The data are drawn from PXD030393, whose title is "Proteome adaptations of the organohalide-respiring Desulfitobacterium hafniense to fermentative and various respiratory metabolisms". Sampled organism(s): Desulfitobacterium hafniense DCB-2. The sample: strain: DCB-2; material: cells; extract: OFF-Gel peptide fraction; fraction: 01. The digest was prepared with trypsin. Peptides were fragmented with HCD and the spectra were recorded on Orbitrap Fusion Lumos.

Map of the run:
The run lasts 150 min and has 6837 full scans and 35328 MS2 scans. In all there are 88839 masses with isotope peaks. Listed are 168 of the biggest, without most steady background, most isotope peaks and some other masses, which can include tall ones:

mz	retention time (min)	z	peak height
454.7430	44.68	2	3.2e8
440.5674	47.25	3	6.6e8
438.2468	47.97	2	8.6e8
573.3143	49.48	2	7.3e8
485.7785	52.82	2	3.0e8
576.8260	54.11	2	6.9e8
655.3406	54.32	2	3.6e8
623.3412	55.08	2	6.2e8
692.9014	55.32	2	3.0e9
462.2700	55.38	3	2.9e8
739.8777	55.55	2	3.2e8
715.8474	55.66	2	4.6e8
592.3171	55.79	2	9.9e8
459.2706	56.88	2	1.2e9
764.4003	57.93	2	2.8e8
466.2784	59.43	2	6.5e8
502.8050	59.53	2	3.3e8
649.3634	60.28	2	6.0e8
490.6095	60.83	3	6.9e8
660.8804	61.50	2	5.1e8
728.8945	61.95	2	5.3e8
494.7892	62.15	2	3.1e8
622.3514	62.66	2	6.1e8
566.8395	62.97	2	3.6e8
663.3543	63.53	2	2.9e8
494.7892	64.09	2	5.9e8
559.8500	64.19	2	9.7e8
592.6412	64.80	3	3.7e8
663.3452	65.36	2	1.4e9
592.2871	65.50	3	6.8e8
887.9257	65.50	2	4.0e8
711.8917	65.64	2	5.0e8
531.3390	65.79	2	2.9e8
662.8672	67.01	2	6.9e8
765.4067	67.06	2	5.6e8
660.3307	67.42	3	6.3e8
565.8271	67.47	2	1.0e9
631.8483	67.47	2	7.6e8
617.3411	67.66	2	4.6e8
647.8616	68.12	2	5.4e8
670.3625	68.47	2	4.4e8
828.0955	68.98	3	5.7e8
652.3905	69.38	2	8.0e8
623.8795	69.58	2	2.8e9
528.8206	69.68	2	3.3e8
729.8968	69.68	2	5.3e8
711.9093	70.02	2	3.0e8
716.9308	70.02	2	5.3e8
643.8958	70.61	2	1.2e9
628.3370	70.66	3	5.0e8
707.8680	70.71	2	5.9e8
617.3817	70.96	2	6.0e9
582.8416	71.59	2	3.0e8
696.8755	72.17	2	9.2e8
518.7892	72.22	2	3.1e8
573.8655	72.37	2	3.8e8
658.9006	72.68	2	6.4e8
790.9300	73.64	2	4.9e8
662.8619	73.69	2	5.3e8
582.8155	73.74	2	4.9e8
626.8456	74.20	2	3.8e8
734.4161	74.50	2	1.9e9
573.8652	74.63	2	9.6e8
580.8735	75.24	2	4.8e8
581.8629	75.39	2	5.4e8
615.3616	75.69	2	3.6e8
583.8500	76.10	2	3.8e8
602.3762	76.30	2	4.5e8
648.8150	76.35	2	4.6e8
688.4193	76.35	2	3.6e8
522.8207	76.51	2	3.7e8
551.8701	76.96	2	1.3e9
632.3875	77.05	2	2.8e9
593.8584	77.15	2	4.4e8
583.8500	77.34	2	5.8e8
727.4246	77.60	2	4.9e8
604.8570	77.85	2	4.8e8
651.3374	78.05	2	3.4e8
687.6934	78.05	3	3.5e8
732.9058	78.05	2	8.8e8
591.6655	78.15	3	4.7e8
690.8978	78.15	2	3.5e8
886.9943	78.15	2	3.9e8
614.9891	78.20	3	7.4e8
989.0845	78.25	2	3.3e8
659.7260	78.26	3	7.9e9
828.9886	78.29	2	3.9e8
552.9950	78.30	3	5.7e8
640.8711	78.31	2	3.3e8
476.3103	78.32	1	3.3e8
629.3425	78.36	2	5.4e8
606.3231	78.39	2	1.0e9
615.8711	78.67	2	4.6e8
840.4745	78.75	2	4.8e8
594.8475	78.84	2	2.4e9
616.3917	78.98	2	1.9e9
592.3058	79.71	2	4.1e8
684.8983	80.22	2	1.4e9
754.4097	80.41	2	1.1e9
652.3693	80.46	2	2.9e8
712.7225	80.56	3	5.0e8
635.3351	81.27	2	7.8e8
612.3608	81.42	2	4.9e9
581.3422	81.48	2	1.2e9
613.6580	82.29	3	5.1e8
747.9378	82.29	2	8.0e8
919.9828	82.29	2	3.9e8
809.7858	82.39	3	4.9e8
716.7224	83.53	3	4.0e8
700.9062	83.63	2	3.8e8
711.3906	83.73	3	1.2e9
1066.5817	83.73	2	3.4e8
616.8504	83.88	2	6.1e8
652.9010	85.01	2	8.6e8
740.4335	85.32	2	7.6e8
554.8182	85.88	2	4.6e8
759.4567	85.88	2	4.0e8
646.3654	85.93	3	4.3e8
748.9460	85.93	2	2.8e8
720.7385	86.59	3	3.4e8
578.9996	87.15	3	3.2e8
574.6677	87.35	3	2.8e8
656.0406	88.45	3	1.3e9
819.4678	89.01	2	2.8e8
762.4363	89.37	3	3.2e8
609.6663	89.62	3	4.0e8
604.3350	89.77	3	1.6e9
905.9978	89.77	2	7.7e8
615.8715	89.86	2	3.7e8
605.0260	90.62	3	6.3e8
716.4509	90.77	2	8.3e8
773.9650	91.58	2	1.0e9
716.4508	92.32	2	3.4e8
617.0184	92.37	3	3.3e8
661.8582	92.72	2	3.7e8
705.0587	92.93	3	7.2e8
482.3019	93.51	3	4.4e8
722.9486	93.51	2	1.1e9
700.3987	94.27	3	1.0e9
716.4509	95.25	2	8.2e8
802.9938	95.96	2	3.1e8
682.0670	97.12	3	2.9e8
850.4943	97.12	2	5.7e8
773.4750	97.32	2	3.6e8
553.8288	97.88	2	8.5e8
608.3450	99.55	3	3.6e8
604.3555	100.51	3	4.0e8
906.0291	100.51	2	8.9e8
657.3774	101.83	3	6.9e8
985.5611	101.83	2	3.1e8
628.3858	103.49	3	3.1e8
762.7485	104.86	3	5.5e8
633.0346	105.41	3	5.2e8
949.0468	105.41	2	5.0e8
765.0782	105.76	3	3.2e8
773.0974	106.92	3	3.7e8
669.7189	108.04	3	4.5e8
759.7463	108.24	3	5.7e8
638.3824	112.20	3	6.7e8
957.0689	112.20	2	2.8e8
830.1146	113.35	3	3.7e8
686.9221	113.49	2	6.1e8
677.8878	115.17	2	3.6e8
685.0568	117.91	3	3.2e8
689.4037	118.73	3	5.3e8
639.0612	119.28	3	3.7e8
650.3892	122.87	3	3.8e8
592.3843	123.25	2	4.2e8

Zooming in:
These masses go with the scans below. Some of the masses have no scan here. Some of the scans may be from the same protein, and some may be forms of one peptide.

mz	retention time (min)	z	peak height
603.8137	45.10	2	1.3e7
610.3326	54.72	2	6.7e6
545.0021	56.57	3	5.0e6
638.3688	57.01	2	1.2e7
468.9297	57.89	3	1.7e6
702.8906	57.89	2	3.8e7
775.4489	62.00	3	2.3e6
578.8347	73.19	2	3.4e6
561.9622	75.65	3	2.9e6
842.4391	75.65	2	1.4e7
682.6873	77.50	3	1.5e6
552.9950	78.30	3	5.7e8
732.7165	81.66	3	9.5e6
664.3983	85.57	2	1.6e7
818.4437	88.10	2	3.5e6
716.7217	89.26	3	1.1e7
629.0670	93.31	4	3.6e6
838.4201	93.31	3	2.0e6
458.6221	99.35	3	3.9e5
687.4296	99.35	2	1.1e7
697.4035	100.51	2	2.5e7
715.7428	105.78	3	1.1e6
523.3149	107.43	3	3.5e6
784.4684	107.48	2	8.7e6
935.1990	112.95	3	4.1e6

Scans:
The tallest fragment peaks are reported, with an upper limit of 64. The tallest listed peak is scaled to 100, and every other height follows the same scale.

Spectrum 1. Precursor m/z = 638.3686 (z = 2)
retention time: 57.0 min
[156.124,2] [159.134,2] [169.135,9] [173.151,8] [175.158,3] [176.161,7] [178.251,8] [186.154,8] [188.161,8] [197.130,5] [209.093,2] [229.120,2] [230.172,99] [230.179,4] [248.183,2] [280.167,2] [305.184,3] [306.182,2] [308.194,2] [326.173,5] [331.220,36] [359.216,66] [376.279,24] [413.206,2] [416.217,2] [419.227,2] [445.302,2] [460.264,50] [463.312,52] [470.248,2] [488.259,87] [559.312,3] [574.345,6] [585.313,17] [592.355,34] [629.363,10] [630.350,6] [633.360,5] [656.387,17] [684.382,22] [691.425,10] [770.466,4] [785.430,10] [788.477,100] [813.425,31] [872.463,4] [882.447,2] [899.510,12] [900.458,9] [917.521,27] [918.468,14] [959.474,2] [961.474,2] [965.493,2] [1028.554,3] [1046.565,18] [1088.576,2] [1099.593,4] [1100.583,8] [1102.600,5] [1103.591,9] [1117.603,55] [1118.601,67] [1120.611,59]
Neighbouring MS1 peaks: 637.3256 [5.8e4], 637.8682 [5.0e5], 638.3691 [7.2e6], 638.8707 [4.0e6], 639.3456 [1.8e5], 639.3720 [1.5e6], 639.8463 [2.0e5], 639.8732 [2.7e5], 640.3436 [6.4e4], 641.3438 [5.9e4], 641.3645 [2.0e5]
Peptide: (tmt)-EEPVESK(tmt)
Est. probability: 99%
Peak identities: 169.135 [PV-CO internal] | 197.130 [PV internal] | 229.120 [VE internal] | 230.172 [cleaved tag] | 326.173 [EPV internal] | 331.220 [a1] | 359.216 [b1] | 376.279 [y1] | 413.206 [PVES internal] | 445.302 [y2-H2O] | 460.264 [a2] | 463.312 [y2] | 470.248 [b2-H2O] | 488.259 [b2] | 574.345 [y3-H2O] | 585.313 [b3] | 592.355 [y3] | 629.363 [prec-H2O²⁺] | 656.387 [a4] | 684.382 [b4] | 691.425 [y4] | 770.466 [y5-H2O] | 785.430 [a5] | 788.477 [y5] | 813.425 [b5] | 872.463 [a6] | 882.447 [b6-H2O] | 899.510 [y6-H2O] | 900.458 [b6] | 917.521 [y6]

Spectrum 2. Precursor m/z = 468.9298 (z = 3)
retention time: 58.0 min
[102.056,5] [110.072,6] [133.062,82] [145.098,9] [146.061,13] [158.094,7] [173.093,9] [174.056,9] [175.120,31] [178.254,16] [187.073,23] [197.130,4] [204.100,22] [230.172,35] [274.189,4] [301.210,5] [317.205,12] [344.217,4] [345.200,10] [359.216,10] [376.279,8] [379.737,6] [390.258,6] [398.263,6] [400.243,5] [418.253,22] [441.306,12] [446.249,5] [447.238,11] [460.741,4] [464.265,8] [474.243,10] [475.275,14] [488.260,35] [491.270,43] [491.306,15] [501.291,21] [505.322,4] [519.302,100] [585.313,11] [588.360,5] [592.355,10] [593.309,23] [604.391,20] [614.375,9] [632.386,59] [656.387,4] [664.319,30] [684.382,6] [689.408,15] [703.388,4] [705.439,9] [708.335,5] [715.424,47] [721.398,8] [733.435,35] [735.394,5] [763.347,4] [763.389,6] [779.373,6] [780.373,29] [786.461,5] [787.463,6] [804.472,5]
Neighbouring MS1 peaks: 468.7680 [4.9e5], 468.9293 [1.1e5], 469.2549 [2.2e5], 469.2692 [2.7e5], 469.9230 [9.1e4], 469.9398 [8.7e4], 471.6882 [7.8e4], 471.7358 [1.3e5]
Compared with scan 1, this peptide measures about 129.04 Da heavier. Shared peaks include that scan's b1, b2, b3 and b4. Moved by the same mass: scan 1's y1 to 505.322 (y2 here), y2 to 592.355 (y3 here), y3 to 721.398 (y4 here).
Peptide: (tmt)-EEPVESK(tmt)E
Est. probability: 90%
Peak identities: 102.056 [Imm-E] | 230.172 [cleaved tag] | 359.216 [b1] | 488.260 [b2] | 505.322 [y2] | 585.313 [b3] | 592.355 [y3] | 656.387 [a4] | 684.382 [b4] | 703.388 [y4-H2O] | 721.398 [y4]

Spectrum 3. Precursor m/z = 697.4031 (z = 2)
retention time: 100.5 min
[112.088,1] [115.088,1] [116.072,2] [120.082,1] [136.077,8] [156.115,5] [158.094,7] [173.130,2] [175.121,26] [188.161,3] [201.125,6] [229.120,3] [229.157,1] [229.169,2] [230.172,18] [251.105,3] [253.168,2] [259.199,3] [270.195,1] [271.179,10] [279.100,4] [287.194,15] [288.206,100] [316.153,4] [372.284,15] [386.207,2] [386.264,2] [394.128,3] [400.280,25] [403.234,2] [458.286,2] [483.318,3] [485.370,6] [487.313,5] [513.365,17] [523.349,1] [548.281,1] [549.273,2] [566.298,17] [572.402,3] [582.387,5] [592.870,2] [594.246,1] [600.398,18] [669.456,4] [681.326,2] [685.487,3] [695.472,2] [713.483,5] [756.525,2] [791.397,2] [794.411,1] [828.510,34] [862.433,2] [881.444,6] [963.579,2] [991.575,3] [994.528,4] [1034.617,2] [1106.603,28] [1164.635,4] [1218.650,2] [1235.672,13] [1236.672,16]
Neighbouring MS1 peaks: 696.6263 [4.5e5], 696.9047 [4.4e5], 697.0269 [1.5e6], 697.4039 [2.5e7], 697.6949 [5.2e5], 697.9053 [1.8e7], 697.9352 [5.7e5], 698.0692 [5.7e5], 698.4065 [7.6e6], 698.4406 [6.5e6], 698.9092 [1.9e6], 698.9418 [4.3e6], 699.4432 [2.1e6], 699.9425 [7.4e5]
Peptide: (tmt)-GLISLDYDLR
Est. probability: 99%
Peak identities: 112.088 [Imm-R-NH3] | 136.077 [Imm-Y] | 158.094 [y1-NH3] | 173.130 [IS-CO internal] | 175.121 [y1] | 201.125 [IS internal] | 229.120 [LD internal] | 230.172 [cleaved tag] | 251.105 [DY-CO internal] | 259.199 [a1] | 270.195 [y2-H2O] | 271.179 [y2-NH3] | 279.100 [DY internal] | 287.194 [b1] | 288.206 [y2] | 316.153 [SLD internal] | 372.284 [a2] | 386.207 [y3-NH3] | 394.128 [DYD internal] | 400.280 [b2] | 403.234 [y3] | 485.370 [a3] | 513.365 [b3] | 549.273 [y4-NH3] | 566.298 [y4] | 572.402 [a4] | 582.387 [b4-H2O] | 600.398 [b4] | 681.326 [y5] | 685.487 [a5] | 695.472 [b5-H2O] | 713.483 [b5] | 794.411 [y6] | 828.510 [b6] | 881.444 [y7] | 963.579 [a7] | 991.575 [b7] | 994.528 [y8] | 1106.603 [b8]

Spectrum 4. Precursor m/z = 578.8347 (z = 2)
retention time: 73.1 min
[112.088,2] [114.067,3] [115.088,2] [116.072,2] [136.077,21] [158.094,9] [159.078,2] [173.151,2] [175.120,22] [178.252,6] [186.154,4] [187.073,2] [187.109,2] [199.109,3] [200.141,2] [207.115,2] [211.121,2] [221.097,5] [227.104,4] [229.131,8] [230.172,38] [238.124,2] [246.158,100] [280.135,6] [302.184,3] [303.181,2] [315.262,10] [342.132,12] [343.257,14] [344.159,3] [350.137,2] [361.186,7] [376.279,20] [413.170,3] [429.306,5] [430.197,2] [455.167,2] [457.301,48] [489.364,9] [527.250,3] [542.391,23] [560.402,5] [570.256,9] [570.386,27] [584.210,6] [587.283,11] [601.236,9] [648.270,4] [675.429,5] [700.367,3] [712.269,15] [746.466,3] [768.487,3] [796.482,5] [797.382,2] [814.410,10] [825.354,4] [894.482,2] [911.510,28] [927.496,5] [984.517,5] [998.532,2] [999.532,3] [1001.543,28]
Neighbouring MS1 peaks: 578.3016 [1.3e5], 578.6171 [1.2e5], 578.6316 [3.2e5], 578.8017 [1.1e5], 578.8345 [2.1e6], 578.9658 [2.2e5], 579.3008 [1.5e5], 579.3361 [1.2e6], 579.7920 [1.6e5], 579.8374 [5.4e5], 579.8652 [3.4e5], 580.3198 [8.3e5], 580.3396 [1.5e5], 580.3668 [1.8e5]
Peptide: (tmt)-LNIPEDAR
Est. probability: 99%
Peak identities: 112.088 [Imm-R-NH3] | 158.094 [y1-NH3] | 159.078 [DA-CO internal] | 175.120 [y1] | 187.073 [DA internal] | 199.109 [PE-CO internal] | 227.104 [PE internal] | 229.131 [y2-NH3] | 230.172 [cleaved tag] | 246.158 [y2] | 315.262 [a1] | 342.132 [PED internal] | 343.257 [b1] | 344.159 [y3-NH3] | 361.186 [y3] | 413.170 [PEDA internal] | 429.306 [a2] | 457.301 [b2] | 542.391 [a3] | 570.256 [y5-NH3] | 570.386 [b3] | 587.283 [y5] | 700.367 [y6] | 768.487 [a5] | 796.482 [b5] | 797.382 [y7-NH3] | 814.410 [y7] | 894.482 [b6-NH3] | 911.510 [b6]

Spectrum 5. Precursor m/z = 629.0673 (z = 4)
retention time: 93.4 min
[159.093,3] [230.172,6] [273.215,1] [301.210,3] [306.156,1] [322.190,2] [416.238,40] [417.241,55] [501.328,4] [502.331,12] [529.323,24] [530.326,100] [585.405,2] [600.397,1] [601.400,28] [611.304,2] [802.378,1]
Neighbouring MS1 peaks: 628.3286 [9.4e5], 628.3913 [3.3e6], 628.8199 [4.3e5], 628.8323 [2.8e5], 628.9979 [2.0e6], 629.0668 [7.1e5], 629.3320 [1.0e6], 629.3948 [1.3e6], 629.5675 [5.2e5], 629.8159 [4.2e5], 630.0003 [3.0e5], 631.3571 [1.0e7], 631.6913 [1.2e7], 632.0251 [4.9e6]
Peptide: (tmt)-HEDVTWLLTSDHGNIEDFR
Est. probability: 60%
Peak identities: 159.093 [Imm-W] | 230.172 [cleaved tag] | 306.156 [b3²⁺] | 322.190 [y2] | 611.304 [b3]

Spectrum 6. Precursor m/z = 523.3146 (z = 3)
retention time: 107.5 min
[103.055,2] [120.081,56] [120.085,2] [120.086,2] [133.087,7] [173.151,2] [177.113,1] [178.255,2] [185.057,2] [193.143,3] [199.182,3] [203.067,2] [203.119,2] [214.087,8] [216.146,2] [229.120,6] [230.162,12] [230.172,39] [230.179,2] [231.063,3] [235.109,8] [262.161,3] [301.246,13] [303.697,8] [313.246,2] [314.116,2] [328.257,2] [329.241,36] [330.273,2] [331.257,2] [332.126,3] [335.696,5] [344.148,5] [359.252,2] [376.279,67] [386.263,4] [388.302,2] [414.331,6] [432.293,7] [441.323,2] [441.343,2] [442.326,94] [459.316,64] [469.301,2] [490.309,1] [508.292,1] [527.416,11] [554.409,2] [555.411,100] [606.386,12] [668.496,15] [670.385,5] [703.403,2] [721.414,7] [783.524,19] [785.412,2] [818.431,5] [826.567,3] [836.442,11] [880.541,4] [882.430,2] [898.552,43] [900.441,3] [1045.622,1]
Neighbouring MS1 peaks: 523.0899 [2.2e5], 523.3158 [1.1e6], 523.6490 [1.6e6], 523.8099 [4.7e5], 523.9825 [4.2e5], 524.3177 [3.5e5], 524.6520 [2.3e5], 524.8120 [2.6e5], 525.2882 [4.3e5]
Peptide: (tmt)-VLIIDDFM(ox)K(tmt)
Est. probability: 99%
Peak identities: 120.081 [Imm-F] | 203.067 [DD-CO internal] | 229.120 [ID internal] | 230.162 [y2-CH4SO²⁺] | 230.172 [cleaved tag] | 231.063 [DD internal] | 262.161 [y2²⁺] | 301.246 [a1] | 303.697 [y3-CH4SO²⁺] | 329.241 [b1] | 335.696 [y3²⁺] | 344.148 [IDD internal] | 359.252 [y1-NH3] | 376.279 [y1] | 414.331 [a2] | 442.326 [b2] | 459.316 [y2-CH4SO] | 527.416 [a3] | 555.411 [b3] | 606.386 [y3-CH4SO] | 668.496 [b4] | 670.385 [y3] | 721.414 [y4-CH4SO] | 783.524 [b5] | 785.412 [y4] | 836.442 [y5-CH4SO] | 880.541 [b6-H2O] | 882.430 [y5-H2O] | 898.552 [b6] | 900.441 [y5] | 1045.622 [b7]

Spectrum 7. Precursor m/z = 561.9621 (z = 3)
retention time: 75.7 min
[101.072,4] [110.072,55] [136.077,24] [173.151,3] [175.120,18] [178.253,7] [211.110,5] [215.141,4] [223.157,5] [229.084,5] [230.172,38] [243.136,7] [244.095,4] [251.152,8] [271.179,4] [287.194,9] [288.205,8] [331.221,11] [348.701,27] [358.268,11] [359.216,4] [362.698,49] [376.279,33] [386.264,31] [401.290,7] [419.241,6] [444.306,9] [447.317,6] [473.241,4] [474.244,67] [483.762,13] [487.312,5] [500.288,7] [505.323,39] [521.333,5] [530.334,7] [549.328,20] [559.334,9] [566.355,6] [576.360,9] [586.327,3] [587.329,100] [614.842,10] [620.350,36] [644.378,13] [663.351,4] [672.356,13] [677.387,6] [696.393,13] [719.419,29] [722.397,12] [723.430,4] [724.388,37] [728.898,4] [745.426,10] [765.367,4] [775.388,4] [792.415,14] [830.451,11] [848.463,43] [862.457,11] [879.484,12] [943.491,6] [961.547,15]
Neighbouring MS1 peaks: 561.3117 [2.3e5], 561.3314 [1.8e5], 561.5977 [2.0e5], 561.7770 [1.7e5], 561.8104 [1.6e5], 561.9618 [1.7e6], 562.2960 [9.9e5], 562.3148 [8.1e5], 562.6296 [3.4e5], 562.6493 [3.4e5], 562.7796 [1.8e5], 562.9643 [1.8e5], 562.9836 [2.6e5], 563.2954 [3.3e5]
Peptide: (tmt)-GVYQDM(ox)TNEILR
Est. probability: 99%
Peak identities: 101.072 [Imm-Q] | 136.077 [Imm-Y] | 175.120 [y1] | 230.172 [cleaved tag] | 271.179 [y2-NH3] | 287.194 [b1] | 288.205 [y2] | 358.268 [a2] | 386.264 [b2] | 401.290 [y3] | 521.333 [a3] | 530.334 [y4] | 549.328 [b3] | 644.378 [y5] | 677.387 [b4] | 745.426 [y6] | 775.388 [b5-NH3] | 792.415 [b5] | 943.491 [y8-CH4SO]

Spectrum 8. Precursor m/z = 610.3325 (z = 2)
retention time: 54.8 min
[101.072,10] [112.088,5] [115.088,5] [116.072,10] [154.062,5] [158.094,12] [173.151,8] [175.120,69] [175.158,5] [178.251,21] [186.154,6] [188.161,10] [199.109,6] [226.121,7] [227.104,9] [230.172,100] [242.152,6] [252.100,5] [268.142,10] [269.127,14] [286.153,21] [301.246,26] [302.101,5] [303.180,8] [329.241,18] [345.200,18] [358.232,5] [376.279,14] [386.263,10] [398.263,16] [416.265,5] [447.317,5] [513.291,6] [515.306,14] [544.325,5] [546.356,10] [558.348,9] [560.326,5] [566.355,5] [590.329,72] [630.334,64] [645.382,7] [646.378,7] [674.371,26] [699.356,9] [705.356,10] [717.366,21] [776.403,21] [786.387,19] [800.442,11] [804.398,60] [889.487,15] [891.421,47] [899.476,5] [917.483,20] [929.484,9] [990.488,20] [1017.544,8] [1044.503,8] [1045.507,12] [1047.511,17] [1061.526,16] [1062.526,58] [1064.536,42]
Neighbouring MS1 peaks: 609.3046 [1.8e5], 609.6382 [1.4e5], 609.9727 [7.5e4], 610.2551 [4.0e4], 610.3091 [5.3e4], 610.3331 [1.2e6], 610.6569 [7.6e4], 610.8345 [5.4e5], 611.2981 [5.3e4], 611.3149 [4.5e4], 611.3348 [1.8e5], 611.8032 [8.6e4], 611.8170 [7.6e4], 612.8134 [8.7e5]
Peptide: (tmt)-VGEDSSLQR
Est. probability: 99%
Peak identities: 101.072 [Imm-Q] | 112.088 [Imm-R-NH3] | 158.094 [y1-NH3] | 175.120 [y1] | 230.172 [cleaved tag] | 242.152 [LQ internal] | 286.153 [y2-NH3] | 301.246 [a1] | 302.101 [GED internal] | 303.180 [y2] | 329.241 [b1] | 386.263 [b2] | 416.265 [y3] | 515.306 [b3] | 590.329 [y5] | 630.334 [b4] | 699.356 [b5-H2O] | 705.356 [y6] | 717.366 [b5] | 776.403 [a6] | 786.387 [b6-H2O] | 804.398 [b6] | 889.487 [a7] | 891.421 [y8] | 899.476 [b7-H2O] | 917.483 [b7]

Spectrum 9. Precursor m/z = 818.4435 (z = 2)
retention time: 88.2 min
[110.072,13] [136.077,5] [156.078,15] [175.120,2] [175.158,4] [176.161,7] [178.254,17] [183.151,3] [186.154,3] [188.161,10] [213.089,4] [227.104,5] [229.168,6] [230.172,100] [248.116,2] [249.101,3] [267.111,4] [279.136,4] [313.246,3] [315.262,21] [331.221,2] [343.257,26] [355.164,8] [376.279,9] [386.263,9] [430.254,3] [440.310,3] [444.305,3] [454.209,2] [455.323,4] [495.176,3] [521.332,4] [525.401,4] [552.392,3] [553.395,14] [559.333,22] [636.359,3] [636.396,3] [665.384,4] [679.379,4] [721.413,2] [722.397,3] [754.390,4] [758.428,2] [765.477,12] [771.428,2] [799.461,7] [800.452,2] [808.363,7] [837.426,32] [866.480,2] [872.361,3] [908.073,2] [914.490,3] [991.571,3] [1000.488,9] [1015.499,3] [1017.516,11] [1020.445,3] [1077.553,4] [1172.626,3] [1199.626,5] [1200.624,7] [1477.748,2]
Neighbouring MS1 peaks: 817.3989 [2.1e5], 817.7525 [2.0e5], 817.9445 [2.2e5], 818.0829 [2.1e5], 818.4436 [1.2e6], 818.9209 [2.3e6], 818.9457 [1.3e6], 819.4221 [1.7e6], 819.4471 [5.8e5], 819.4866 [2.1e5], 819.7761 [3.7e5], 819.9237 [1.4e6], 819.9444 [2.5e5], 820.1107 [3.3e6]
Peptide: (tmt)-LTDYDYK(tmt)PY
Est. probability: 99%
Peak identities: 136.077 [Imm-Y] | 230.172 [cleaved tag] | 279.136 [y2] | 315.262 [a1] | 343.257 [b1] | 444.305 [b2] | 495.176 [TDYD internal] | 559.333 [b3] | 636.359 [DYK(tmt) internal] | 636.396 [y3] | 679.379 [b7²⁺] | 722.397 [b4] | 799.461 [y4] | 837.426 [b5] | 914.490 [y5] | 1000.488 [b6] | 1077.553 [y6]

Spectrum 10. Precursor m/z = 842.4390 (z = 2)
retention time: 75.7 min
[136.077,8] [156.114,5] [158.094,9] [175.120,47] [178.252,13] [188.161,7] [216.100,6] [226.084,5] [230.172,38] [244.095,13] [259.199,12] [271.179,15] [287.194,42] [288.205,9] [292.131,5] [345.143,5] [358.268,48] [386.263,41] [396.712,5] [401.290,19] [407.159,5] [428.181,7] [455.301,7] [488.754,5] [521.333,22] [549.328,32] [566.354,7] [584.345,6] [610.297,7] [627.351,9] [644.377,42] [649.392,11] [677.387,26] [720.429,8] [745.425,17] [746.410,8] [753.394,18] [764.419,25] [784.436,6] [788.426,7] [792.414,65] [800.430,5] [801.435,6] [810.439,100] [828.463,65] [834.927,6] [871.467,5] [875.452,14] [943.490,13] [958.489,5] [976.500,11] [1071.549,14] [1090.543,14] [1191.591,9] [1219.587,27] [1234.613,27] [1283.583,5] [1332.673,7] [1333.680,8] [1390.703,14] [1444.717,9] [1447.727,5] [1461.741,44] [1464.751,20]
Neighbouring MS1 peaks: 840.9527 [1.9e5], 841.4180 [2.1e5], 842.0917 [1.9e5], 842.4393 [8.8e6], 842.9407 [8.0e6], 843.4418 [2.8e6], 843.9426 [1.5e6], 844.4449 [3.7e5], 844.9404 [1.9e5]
The same neutral mass as scan 7, at another charge and at about the same time. The peaks in common include scan 7's b3, b4, b5, y1, y2, y3, y5 and y6.
Peptide: (tmt)-GVYQDM(ox)TNEILR
Est. probability: 99%
Peak identities: 136.077 [Imm-Y] | 158.094 [y1-NH3] | 175.120 [y1] | 216.100 [TN internal] | 230.172 [cleaved tag] | 244.095 [QD internal] | 259.199 [a1] | 271.179 [y2-NH3] | 287.194 [b1] | 288.205 [y2] | 292.131 [YQ internal] | 345.143 [TNE internal] | 358.268 [a2] | 386.263 [b2] | 401.290 [y3] | 407.159 [YQD internal] | 521.333 [a3] | 549.328 [b3] | 627.351 [y5-NH3] | 644.377 [y5] | 649.392 [a4] | 677.387 [b4] | 745.425 [y6] | 764.419 [a5] | 792.414 [b5] | 810.439 [prec-CH4SO²⁺] | 828.463 [y7-CH4SO] | 875.452 [b6-CH4SO] | 943.490 [y8-CH4SO] | 976.500 [b7-CH4SO] | 1071.549 [y9-CH4SO] | 1090.543 [b8-CH4SO] | 1219.587 [b9-CH4SO] | 1234.613 [y10-CH4SO] | 1283.583 [b9] | 1332.673 [b10-CH4SO] | 1333.680 [y11-CH4SO]

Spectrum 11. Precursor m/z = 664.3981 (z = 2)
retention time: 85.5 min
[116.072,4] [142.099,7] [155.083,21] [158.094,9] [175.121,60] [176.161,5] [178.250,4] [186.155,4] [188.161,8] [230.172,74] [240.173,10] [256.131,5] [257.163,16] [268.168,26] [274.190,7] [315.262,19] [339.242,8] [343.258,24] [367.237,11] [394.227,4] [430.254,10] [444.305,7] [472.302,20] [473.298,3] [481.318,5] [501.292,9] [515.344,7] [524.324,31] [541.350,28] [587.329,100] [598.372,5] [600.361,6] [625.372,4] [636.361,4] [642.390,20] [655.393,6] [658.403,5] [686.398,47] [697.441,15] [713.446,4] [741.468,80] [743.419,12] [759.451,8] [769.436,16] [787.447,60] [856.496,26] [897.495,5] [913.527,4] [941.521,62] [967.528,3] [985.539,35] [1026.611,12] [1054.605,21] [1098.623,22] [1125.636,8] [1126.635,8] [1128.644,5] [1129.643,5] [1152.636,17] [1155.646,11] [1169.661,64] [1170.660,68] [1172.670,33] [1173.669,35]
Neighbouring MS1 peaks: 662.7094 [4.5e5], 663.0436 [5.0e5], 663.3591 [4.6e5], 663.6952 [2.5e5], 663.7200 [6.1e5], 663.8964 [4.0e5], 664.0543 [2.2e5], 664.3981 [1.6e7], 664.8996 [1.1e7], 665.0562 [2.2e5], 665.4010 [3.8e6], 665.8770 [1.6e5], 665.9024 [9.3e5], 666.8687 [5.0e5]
Peptide: (tmt)-LEDVTPGIVR
Est. probability: 99%
Peak identities: 155.083 [PG internal] | 158.094 [y1-NH3] | 175.121 [y1] | 230.172 [cleaved tag] | 256.131 [TPG internal] | 257.163 [y2-NH3] | 268.168 [PGI internal] | 274.190 [y2] | 315.262 [a1] | 343.258 [b1] | 367.237 [PGIV internal] | 444.305 [a2] | 472.302 [b2] | 524.324 [y5-NH3] | 541.350 [y5] | 587.329 [b3] | 625.372 [y6-NH3] | 655.393 [prec-H2O²⁺] | 658.403 [a4] | 686.398 [b4] | 741.468 [y7] | 759.451 [a5] | 769.436 [b5-H2O] | 787.447 [b5] | 856.496 [y8] | 913.527 [a7] | 941.521 [b7] | 967.528 [y9-H2O] | 985.539 [y9] | 1026.611 [a8] | 1054.605 [b8]

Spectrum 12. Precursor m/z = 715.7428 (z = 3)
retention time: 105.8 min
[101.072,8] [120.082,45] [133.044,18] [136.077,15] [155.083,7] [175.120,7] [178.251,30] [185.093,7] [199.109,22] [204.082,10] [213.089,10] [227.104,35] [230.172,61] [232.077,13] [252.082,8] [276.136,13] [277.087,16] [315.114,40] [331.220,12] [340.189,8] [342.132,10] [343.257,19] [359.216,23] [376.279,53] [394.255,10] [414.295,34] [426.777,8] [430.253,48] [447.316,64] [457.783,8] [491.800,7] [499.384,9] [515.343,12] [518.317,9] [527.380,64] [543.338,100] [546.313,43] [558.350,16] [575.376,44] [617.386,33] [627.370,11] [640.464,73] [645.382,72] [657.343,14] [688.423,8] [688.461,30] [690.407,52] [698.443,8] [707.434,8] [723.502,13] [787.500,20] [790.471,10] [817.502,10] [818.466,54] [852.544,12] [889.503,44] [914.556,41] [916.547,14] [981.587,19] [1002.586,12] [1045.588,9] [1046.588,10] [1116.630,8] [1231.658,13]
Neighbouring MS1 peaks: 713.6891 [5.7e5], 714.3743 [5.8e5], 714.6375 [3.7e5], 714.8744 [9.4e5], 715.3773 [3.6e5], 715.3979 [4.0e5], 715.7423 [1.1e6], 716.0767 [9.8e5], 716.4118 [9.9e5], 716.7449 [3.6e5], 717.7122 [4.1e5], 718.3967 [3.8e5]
Peptide: (tmt)-EAIFQALNDPELQAK(tmt)
Est. probability: 99%
Peak identities: 101.072 [Imm-Q] | 120.082 [Imm-F] | 185.093 [DP-CO internal] | 199.109 [PE-CO internal] | 213.089 [DP internal] | 227.104 [PE internal] | 230.172 [cleaved tag] | 276.136 [FQ internal] | 331.220 [a1] | 340.189 [PEL internal] | 342.132 [DPE internal] | 359.216 [b1] | 376.279 [y1] | 430.253 [b2] | 447.316 [y2] | 457.783 [y6²⁺] | 515.343 [a3] | 543.338 [b3] | 558.350 [y3-NH3] | 575.376 [y3] | 688.461 [y4] | 690.407 [b4] | 790.471 [a5] | 817.502 [y5] | 818.466 [b5] | 889.503 [b6] | 914.556 [y6] | 1002.586 [b7] | 1116.630 [b8] | 1231.658 [b9]

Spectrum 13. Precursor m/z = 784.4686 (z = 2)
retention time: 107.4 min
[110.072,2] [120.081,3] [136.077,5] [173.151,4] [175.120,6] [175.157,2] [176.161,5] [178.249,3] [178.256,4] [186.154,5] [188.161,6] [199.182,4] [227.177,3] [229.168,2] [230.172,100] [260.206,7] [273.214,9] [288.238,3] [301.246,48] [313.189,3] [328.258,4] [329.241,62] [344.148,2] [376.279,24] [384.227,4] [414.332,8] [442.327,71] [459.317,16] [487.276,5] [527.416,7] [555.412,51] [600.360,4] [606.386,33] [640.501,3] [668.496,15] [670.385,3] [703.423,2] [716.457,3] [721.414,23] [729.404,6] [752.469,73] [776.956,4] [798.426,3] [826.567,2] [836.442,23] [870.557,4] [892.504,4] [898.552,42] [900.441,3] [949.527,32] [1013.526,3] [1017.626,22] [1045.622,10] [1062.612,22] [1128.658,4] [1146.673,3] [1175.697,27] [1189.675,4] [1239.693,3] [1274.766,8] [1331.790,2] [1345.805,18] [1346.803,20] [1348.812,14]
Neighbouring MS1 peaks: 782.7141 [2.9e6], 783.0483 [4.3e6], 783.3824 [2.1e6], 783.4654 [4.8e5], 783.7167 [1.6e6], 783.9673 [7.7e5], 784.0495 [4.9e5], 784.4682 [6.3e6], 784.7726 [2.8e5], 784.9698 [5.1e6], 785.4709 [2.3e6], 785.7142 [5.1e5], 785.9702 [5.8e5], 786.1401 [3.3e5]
Same neutral mass as scan 6, at another charge and at about the same time. The peaks in common include that scan's b2, b3, b4, b6, b7, y1, y3 and y5.
Peptide: (tmt)-VLIIDDFM(ox)K(tmt)
Est. probability: 99%
Peak identities: 120.081 [Imm-F] | 230.172 [cleaved tag] | 301.246 [a1] | 329.241 [b1] | 344.148 [IDD internal] | 376.279 [y1] | 414.332 [a2] | 442.327 [b2] | 459.317 [y2-CH4SO] | 527.416 [a3] | 555.412 [b3] | 606.386 [y3-CH4SO] | 640.501 [a4] | 668.496 [b4] | 670.385 [y3] | 721.414 [y4-CH4SO] | 752.469 [prec-CH4SO²⁺] | 836.442 [y5-CH4SO] | 870.557 [a6] | 898.552 [b6] | 900.441 [y5] | 949.527 [y6-CH4SO] | 1013.526 [y6] | 1017.626 [a7] | 1045.622 [b7] | 1062.612 [y7-CH4SO] | 1128.658 [b8-CH4SO] | 1175.697 [y8-CH4SO] | 1239.693 [y8]

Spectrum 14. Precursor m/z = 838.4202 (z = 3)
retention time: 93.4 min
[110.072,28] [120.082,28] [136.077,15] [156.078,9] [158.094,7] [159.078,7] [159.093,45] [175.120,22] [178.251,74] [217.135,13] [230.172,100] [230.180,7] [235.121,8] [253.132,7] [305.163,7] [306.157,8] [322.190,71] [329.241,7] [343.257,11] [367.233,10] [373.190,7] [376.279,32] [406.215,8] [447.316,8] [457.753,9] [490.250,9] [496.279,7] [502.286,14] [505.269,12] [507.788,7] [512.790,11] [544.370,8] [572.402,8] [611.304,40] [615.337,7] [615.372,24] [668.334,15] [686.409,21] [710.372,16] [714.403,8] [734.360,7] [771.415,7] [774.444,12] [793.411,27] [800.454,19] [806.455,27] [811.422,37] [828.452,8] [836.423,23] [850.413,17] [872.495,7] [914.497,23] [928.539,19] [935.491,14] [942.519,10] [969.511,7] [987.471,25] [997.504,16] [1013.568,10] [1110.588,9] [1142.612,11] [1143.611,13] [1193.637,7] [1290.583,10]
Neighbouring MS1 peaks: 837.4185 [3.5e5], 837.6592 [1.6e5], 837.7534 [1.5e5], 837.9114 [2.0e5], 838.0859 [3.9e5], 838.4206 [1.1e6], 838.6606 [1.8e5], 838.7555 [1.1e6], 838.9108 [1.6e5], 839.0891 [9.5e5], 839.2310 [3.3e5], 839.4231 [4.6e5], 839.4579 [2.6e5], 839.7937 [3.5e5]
Peptide: (tmt)-HEDVTWLLTSDHGNIEDFR
Est. probability: 99%
Peak identities: 110.072 [Imm-H] | 120.082 [Imm-F] | 158.094 [y1-NH3] | 159.093 [Imm-W] | 175.120 [y1] | 230.172 [cleaved tag] | 305.163 [y2-NH3] | 306.157 [b3²⁺] | 322.190 [y2] | 367.233 [b1] | 406.215 [b5²⁺] | 490.250 [b6-H2O²⁺] | 496.279 [b2] | 611.304 [b3] | 710.372 [b4] | 793.411 [b5-H2O] | 811.422 [b5] | 850.413 [y7] | 969.511 [a6] | 987.471 [y8] | 997.504 [b6] | 1110.588 [b7] | 1290.583 [y11]

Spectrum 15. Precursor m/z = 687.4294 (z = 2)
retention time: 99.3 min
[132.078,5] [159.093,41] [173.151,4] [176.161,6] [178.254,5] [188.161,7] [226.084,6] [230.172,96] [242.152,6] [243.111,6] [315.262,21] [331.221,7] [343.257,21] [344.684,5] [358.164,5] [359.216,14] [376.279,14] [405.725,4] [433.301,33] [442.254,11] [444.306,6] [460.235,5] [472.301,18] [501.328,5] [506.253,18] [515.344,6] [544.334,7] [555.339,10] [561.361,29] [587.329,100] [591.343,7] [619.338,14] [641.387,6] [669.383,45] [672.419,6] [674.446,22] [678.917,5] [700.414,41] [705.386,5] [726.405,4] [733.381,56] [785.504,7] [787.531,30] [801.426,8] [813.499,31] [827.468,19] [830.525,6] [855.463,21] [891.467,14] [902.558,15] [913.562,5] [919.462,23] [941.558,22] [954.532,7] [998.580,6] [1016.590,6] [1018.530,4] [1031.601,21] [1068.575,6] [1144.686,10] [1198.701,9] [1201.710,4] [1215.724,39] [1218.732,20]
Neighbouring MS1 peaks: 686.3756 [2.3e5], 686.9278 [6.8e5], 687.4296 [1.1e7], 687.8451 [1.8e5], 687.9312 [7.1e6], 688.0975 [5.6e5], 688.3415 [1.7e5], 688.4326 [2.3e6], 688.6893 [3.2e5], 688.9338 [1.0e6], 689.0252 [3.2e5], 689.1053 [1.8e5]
Peptide: (tmt)-IEDLLQGK(tmt)
Est. probability: 99%
Peak identities: 230.172 [cleaved tag] | 242.152 [LQ internal] | 315.262 [a1] | 343.257 [b1] | 358.164 [EDL internal] | 376.279 [y1] | 433.301 [y2] | 444.306 [a2] | 472.301 [b2] | 544.334 [y3-NH3] | 561.361 [y3] | 587.329 [b3] | 672.419 [a4] | 674.446 [y4] | 678.917 [prec-NH3²⁺] | 700.414 [b4] | 785.504 [a5] | 787.531 [y5] | 813.499 [b5] | 902.558 [y6] | 913.562 [a6] | 941.558 [b6] | 998.580 [b7] | 1031.601 [y7]

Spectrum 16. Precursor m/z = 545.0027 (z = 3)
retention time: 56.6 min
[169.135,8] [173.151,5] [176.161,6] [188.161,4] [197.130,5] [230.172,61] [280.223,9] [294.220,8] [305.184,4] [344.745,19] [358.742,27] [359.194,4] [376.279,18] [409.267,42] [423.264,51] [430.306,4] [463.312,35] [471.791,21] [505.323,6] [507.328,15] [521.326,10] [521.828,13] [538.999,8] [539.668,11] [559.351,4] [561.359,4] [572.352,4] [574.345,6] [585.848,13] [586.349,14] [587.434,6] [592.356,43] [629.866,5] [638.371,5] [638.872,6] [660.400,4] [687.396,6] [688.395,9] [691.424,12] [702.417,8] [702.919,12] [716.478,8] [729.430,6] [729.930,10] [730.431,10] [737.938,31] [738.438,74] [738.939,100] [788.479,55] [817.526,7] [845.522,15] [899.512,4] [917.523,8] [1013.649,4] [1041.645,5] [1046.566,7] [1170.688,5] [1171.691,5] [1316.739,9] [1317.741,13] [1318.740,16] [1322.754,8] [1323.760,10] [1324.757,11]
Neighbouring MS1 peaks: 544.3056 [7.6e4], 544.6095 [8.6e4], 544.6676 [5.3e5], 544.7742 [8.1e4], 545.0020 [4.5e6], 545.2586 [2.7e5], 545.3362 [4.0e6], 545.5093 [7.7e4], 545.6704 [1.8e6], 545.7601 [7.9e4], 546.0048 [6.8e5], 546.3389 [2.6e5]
Relative to scan 1, the neutral mass is about 357.26 Da heavier. Recurring here: that scan's y1, y2, y3, y4, y5 and y6. Shifted by that mass: scan 1's b1 to 716.478 (b2 here), b2 to 845.522 (b3 here), b4 to 1041.645 (b5 here), b5 to 1170.688 (b6 here).
Peptide: (tmt)-K(tmt)EEPVESK(tmt)
Est. probability: 99%
Peak identities: 230.172 [cleaved tag] | 294.220 [b1²⁺] | 358.742 [b2²⁺] | 376.279 [y1] | 423.264 [b3²⁺] | 463.312 [y2] | 471.791 [b4²⁺] | 521.326 [b5²⁺] | 521.828 [b5²⁺+i] | 538.999 [prec-H2O³⁺] | 574.345 [y3-H2O] | 585.848 [b6²⁺] | 586.349 [b6²⁺+i] | 587.434 [b1] | 592.356 [y3] | 691.424 [y4] | 716.478 [b2] | 788.479 [y5] | 817.526 [a3] | 845.522 [b3] | 899.512 [y6-H2O] | 917.523 [y6] | 1013.649 [a5] | 1041.645 [b5] | 1046.566 [y7] | 1170.688 [b6] | 1171.691 [b6+i]

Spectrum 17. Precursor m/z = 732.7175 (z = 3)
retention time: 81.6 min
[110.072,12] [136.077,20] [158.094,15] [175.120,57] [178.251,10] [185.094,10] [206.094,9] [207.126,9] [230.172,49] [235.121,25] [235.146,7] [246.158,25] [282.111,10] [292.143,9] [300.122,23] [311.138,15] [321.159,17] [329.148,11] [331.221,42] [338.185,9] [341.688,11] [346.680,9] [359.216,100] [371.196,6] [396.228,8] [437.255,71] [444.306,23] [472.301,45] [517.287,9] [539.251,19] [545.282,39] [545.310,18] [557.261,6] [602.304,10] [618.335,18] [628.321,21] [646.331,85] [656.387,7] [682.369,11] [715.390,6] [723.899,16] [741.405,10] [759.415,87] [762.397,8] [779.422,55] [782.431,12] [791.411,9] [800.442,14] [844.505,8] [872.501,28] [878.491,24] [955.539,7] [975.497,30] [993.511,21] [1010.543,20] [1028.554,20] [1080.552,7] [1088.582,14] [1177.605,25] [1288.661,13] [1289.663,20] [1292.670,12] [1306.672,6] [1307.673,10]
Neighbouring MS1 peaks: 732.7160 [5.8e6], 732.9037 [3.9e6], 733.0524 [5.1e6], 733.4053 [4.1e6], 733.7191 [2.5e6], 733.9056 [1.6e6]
Peptide: (tmt)-EGETLIM(ox)PSDVPHGLEAR
Est. probability: 99%
Peak identities: 110.072 [Imm-H] | 158.094 [y1-NH3] | 175.120 [y1] | 185.094 [PS internal] | 207.126 [PH-CO internal] | 230.172 [cleaved tag] | 235.121 [PH internal] | 246.158 [y2] | 282.111 [PSD-H2O internal] | 292.143 [PHG internal] | 300.122 [PSD internal] | 331.221 [a1] | 341.688 [y6²⁺] | 359.216 [b1] | 371.196 [GLEA internal] | 517.287 [a3] | 545.282 [b3] | 545.310 [y5] | 618.335 [a4] | 628.321 [b4-H2O] | 646.331 [b4] | 682.369 [y6] | 741.405 [b5-H2O] | 759.415 [b5] | 762.397 [y7-NH3] | 779.422 [y7] | 844.505 [a6] | 872.501 [b6] | 878.491 [y8] | 955.539 [b7-CH4SO] | 993.511 [y9] | 1080.552 [y10] | 1177.605 [y11]

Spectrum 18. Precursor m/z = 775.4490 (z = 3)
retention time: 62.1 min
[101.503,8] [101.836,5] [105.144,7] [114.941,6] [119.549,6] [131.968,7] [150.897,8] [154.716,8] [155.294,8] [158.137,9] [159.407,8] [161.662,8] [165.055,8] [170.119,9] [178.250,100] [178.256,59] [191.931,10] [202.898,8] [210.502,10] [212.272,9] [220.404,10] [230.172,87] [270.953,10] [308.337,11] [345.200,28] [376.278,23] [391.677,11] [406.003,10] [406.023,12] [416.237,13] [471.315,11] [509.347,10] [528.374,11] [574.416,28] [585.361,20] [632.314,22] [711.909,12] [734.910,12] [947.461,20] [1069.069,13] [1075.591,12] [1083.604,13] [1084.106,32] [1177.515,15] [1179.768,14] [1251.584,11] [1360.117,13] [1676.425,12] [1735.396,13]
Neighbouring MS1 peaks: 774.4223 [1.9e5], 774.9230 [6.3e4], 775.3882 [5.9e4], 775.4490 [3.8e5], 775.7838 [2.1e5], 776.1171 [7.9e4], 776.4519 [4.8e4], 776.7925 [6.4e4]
Peptide: (tmt)-DATDLSDDDGK(tmt)K(tmt)K(tmt)
Est. probability: 99%
Peak identities: 230.172 [cleaved tag] | 345.200 [b1] | 376.278 [y1] | 416.237 [b2] | 574.416 [y4²⁺] | 632.314 [b4] | 947.461 [b7] | 1177.515 [b9]

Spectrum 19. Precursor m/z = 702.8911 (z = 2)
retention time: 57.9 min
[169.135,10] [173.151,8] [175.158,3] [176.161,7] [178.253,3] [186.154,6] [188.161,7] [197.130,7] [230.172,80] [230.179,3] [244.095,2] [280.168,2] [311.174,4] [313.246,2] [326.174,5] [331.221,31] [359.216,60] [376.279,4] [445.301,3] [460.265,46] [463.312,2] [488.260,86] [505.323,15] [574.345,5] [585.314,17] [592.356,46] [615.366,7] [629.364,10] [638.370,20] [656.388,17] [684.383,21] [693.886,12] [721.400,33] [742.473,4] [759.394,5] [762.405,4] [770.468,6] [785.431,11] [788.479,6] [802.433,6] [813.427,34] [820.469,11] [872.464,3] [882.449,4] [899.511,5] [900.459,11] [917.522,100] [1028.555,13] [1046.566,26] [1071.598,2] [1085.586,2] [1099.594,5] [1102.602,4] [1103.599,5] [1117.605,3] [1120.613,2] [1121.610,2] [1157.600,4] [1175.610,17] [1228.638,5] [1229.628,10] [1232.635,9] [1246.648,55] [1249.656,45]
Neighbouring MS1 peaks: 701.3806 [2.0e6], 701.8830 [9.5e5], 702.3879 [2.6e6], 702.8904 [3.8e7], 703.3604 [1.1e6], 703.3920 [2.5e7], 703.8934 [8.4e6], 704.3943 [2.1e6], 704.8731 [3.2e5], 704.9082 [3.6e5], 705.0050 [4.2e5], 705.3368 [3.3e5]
Same neutral mass as scan 2, at another charge and at about the same time. Recurring here: that scan's b1, b2, b3, b4, y2, y3 and y4.
Peptide: (tmt)-EEPVESK(tmt)E
Est. probability: 99%
Peak identities: 169.135 [PV-CO internal] | 197.130 [PV internal] | 230.172 [cleaved tag] | 326.174 [EPV internal] | 331.221 [a1] | 359.216 [b1] | 445.301 [SK(tmt) internal] | 460.265 [a2] | 488.260 [b2] | 505.323 [y2] | 574.345 [y3-H2O] | 585.314 [b3] | 592.356 [y3] | 629.364 [b7²⁺] | 656.388 [a4] | 684.383 [b4] | 693.886 [prec-H2O²⁺] | 721.400 [y4] | 770.468 [PVESK(tmt) internal] | 785.431 [a5] | 813.427 [b5] | 820.469 [y5] | 872.464 [a6] | 882.449 [b6-H2O] | 899.511 [y6-H2O] | 900.459 [b6] | 917.522 [y6] | 1028.555 [y7-H2O] | 1046.566 [y7]

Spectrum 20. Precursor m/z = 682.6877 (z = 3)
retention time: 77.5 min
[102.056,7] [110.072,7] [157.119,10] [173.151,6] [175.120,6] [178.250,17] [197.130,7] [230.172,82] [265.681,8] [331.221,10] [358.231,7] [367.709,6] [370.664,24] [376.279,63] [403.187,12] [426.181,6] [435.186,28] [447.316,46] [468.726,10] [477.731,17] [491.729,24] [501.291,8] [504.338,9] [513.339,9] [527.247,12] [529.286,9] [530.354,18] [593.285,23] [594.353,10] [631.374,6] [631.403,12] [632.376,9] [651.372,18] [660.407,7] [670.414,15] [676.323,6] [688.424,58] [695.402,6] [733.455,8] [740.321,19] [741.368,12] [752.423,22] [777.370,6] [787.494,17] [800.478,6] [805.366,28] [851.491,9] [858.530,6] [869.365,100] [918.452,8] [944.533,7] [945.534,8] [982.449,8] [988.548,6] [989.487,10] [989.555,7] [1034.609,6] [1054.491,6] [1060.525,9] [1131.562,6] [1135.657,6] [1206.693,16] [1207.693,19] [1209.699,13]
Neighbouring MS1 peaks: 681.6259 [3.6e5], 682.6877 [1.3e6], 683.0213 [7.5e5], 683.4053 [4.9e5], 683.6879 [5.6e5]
Peptide: (tmt)-M(diox)TDMEIAAAVGTM(ox)AK(tmt)
Est. probability: 55%
Alternative assignments: (tmt)-MTDM(diox)EIAAAVGTM(ox)AK(tmt) (prob. 30%)
Localization is not certain.
Peak identities (top candidate): 102.056 [Imm-E] | 230.172 [cleaved tag] | 367.709 [y5-H2O²⁺] | 376.279 [y1] | 447.316 [y2] | 530.354 [y3-CH4SO] | 594.353 [y3] | 631.403 [y4-CH4SO] | 688.424 [y5-CH4SO] | 695.402 [y4] | 740.321 [b4] | 752.423 [y5] | 787.494 [y6-CH4SO] | 851.491 [y6] | 858.530 [y7-CH4SO] | 869.365 [b5] | 982.449 [b6]

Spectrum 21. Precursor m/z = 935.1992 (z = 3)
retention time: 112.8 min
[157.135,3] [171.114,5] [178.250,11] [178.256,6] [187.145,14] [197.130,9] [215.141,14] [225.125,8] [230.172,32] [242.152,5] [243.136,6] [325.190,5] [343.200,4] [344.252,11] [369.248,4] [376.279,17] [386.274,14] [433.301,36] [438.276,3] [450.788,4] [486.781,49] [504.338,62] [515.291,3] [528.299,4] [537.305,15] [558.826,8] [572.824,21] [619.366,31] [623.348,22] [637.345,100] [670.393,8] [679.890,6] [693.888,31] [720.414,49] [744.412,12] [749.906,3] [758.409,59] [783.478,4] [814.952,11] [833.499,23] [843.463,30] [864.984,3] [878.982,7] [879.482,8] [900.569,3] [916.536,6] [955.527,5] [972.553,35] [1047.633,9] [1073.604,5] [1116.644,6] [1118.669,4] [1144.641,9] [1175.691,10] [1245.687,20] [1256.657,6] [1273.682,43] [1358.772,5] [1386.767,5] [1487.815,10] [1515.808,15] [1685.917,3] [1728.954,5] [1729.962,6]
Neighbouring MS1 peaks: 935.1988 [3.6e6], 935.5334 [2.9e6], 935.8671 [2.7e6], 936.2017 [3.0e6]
Peptide: (tmt)-RPGFLGDTAEIELGAITLTDAGK(tmt)
Est. probability: 99%
Peak identities: 171.114 [LG internal] | 187.145 [IT-CO internal] | 197.130 [IT-H2O internal] | 215.141 [IT internal] | 225.125 [EI-H2O internal] | 230.172 [cleaved tag] | 242.152 [LGA internal] | 243.136 [EI internal] | 343.200 [GAIT internal] | 376.279 [y1] | 386.274 [b1] | 433.301 [y2] | 486.781 [b7²⁺] | 504.338 [y3] | 528.299 [b8-H2O²⁺] | 537.305 [b8²⁺] | 572.824 [b9²⁺] | 619.366 [y4] | 637.345 [b10²⁺] | 670.393 [b4-NH3] | 693.888 [b11²⁺] | 720.414 [y5] | 758.409 [b12²⁺] | 783.478 [b5-NH3] | 814.952 [b13²⁺] | 833.499 [y6] | 843.463 [b14²⁺] | 878.982 [b15²⁺] | 879.482 [b15²⁺+i] | 916.536 [y7-H2O] | 955.527 [b7-NH3] | 972.553 [b7] | 1047.633 [y8] | 1073.604 [b8] | 1116.644 [a9] | 1118.669 [y9] | 1144.641 [b9] | 1175.691 [y10] | 1245.687 [a10] | 1256.657 [b10-NH3] | 1273.682 [b10] | 1358.772 [a11] | 1386.767 [b11] | 1487.815 [a12] | 1515.808 [b12] | 1685.917 [b14]

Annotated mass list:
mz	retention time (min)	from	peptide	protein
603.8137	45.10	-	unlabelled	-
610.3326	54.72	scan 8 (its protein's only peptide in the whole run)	(tmt)-VGEDSSLQR	Cd(2+)-exporting ATPase (B8FY57) (rests on one peptide)
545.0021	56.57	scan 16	(tmt)-K(tmt)EEPVESK(tmt)	tatA
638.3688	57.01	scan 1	(tmt)-EEPVESK(tmt)	tatA
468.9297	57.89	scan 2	(tmt)-EEPVESK(tmt)E	tatA
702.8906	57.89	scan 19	(tmt)-EEPVESK(tmt)E	tatA
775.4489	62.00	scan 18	(tmt)-DATDLSDDDGK(tmt)K(tmt)K(tmt)	tatA
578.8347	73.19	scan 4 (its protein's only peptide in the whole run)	(tmt)-LNIPEDAR	DUF3231 family protein (B8FNW3) (rests on one peptide)
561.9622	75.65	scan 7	(tmt)-GVYQDM(ox)TNEILR	Metalloenzyme domain protein (B8G0M7)
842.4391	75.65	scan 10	(tmt)-GVYQDM(ox)TNEILR	Metalloenzyme domain protein (B8G0M7)
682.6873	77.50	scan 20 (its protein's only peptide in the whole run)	(tmt)-M(diox)TDMEIAAAVGTM(ox)AK(tmt) (site uncertain)	DUF3231 family protein (B8FNW3) (rests on one peptide)
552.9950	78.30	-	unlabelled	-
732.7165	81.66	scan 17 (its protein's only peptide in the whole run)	(tmt)-EGETLIM(ox)PSDVPHGLEAR	Cupin 2 conserved barrel domain protein (B8FZW4) (rests on one peptide)
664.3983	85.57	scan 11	(tmt)-LEDVTPGIVR	Metalloenzyme domain protein (B8G0M7)
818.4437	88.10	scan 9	(tmt)-LTDYDYK(tmt)PY	Uncharacterized protein (B8FW20)
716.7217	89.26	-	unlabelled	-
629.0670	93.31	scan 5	(tmt)-HEDVTWLLTSDHGNIEDFR (uncertain)	Metalloenzyme domain protein (B8G0M7), if the peptide is right
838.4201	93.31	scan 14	(tmt)-HEDVTWLLTSDHGNIEDFR	Metalloenzyme domain protein (B8G0M7)
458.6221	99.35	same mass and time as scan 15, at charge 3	(tmt)-IEDLLQGK(tmt)	Metalloenzyme domain protein (B8G0M7)
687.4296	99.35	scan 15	(tmt)-IEDLLQGK(tmt)	Metalloenzyme domain protein (B8G0M7)
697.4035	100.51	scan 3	(tmt)-GLISLDYDLR	Uncharacterized protein (B8FW20)
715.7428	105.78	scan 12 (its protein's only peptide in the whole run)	(tmt)-EAIFQALNDPELQAK(tmt)	Tripartite tricarboxylate transporter family receptor (B8FRW0) (rests on one peptide)
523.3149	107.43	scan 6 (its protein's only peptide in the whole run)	(tmt)-VLIIDDFM(ox)K(tmt)	Purine operon repressor, PurR (B8FY53) (rests on one peptide)
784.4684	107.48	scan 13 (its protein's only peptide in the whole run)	(tmt)-VLIIDDFM(ox)K(tmt)	Purine operon repressor, PurR (B8FY53) (rests on one peptide)
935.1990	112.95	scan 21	(tmt)-RPGFLGDTAEIELGAITLTDAGK(tmt)	Uncharacterized protein (B8FW20)

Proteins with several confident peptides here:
- Scans 1, 2, 16, 18 and 19: 4 peptides of Sec-independent protein translocase protein TatA (tatA, B8G0N0). These scans cover residues 44-56 and 73-81 of its 81 residues.
- Scans 3, 9 and 21: 3 peptides of Uncharacterized protein (Dhaf_0742, B8FW20). These scans cover residues 116-134 and 153-175 of its 182 residues.
- Scans 4 and 20: 2 peptides of DUF3231 family protein (Dhaf_1434, B8FNW3). These scans cover residues 103-125 of its 179 residues.
- Scans 7, 10, 11, 14 and 15: 4 peptides of Metalloenzyme domain protein (Dhaf_0228, B8G0M7). These scans cover residues 154-173, 242-260 and 287-296 of its 304 residues. Scan 5 may belong here too.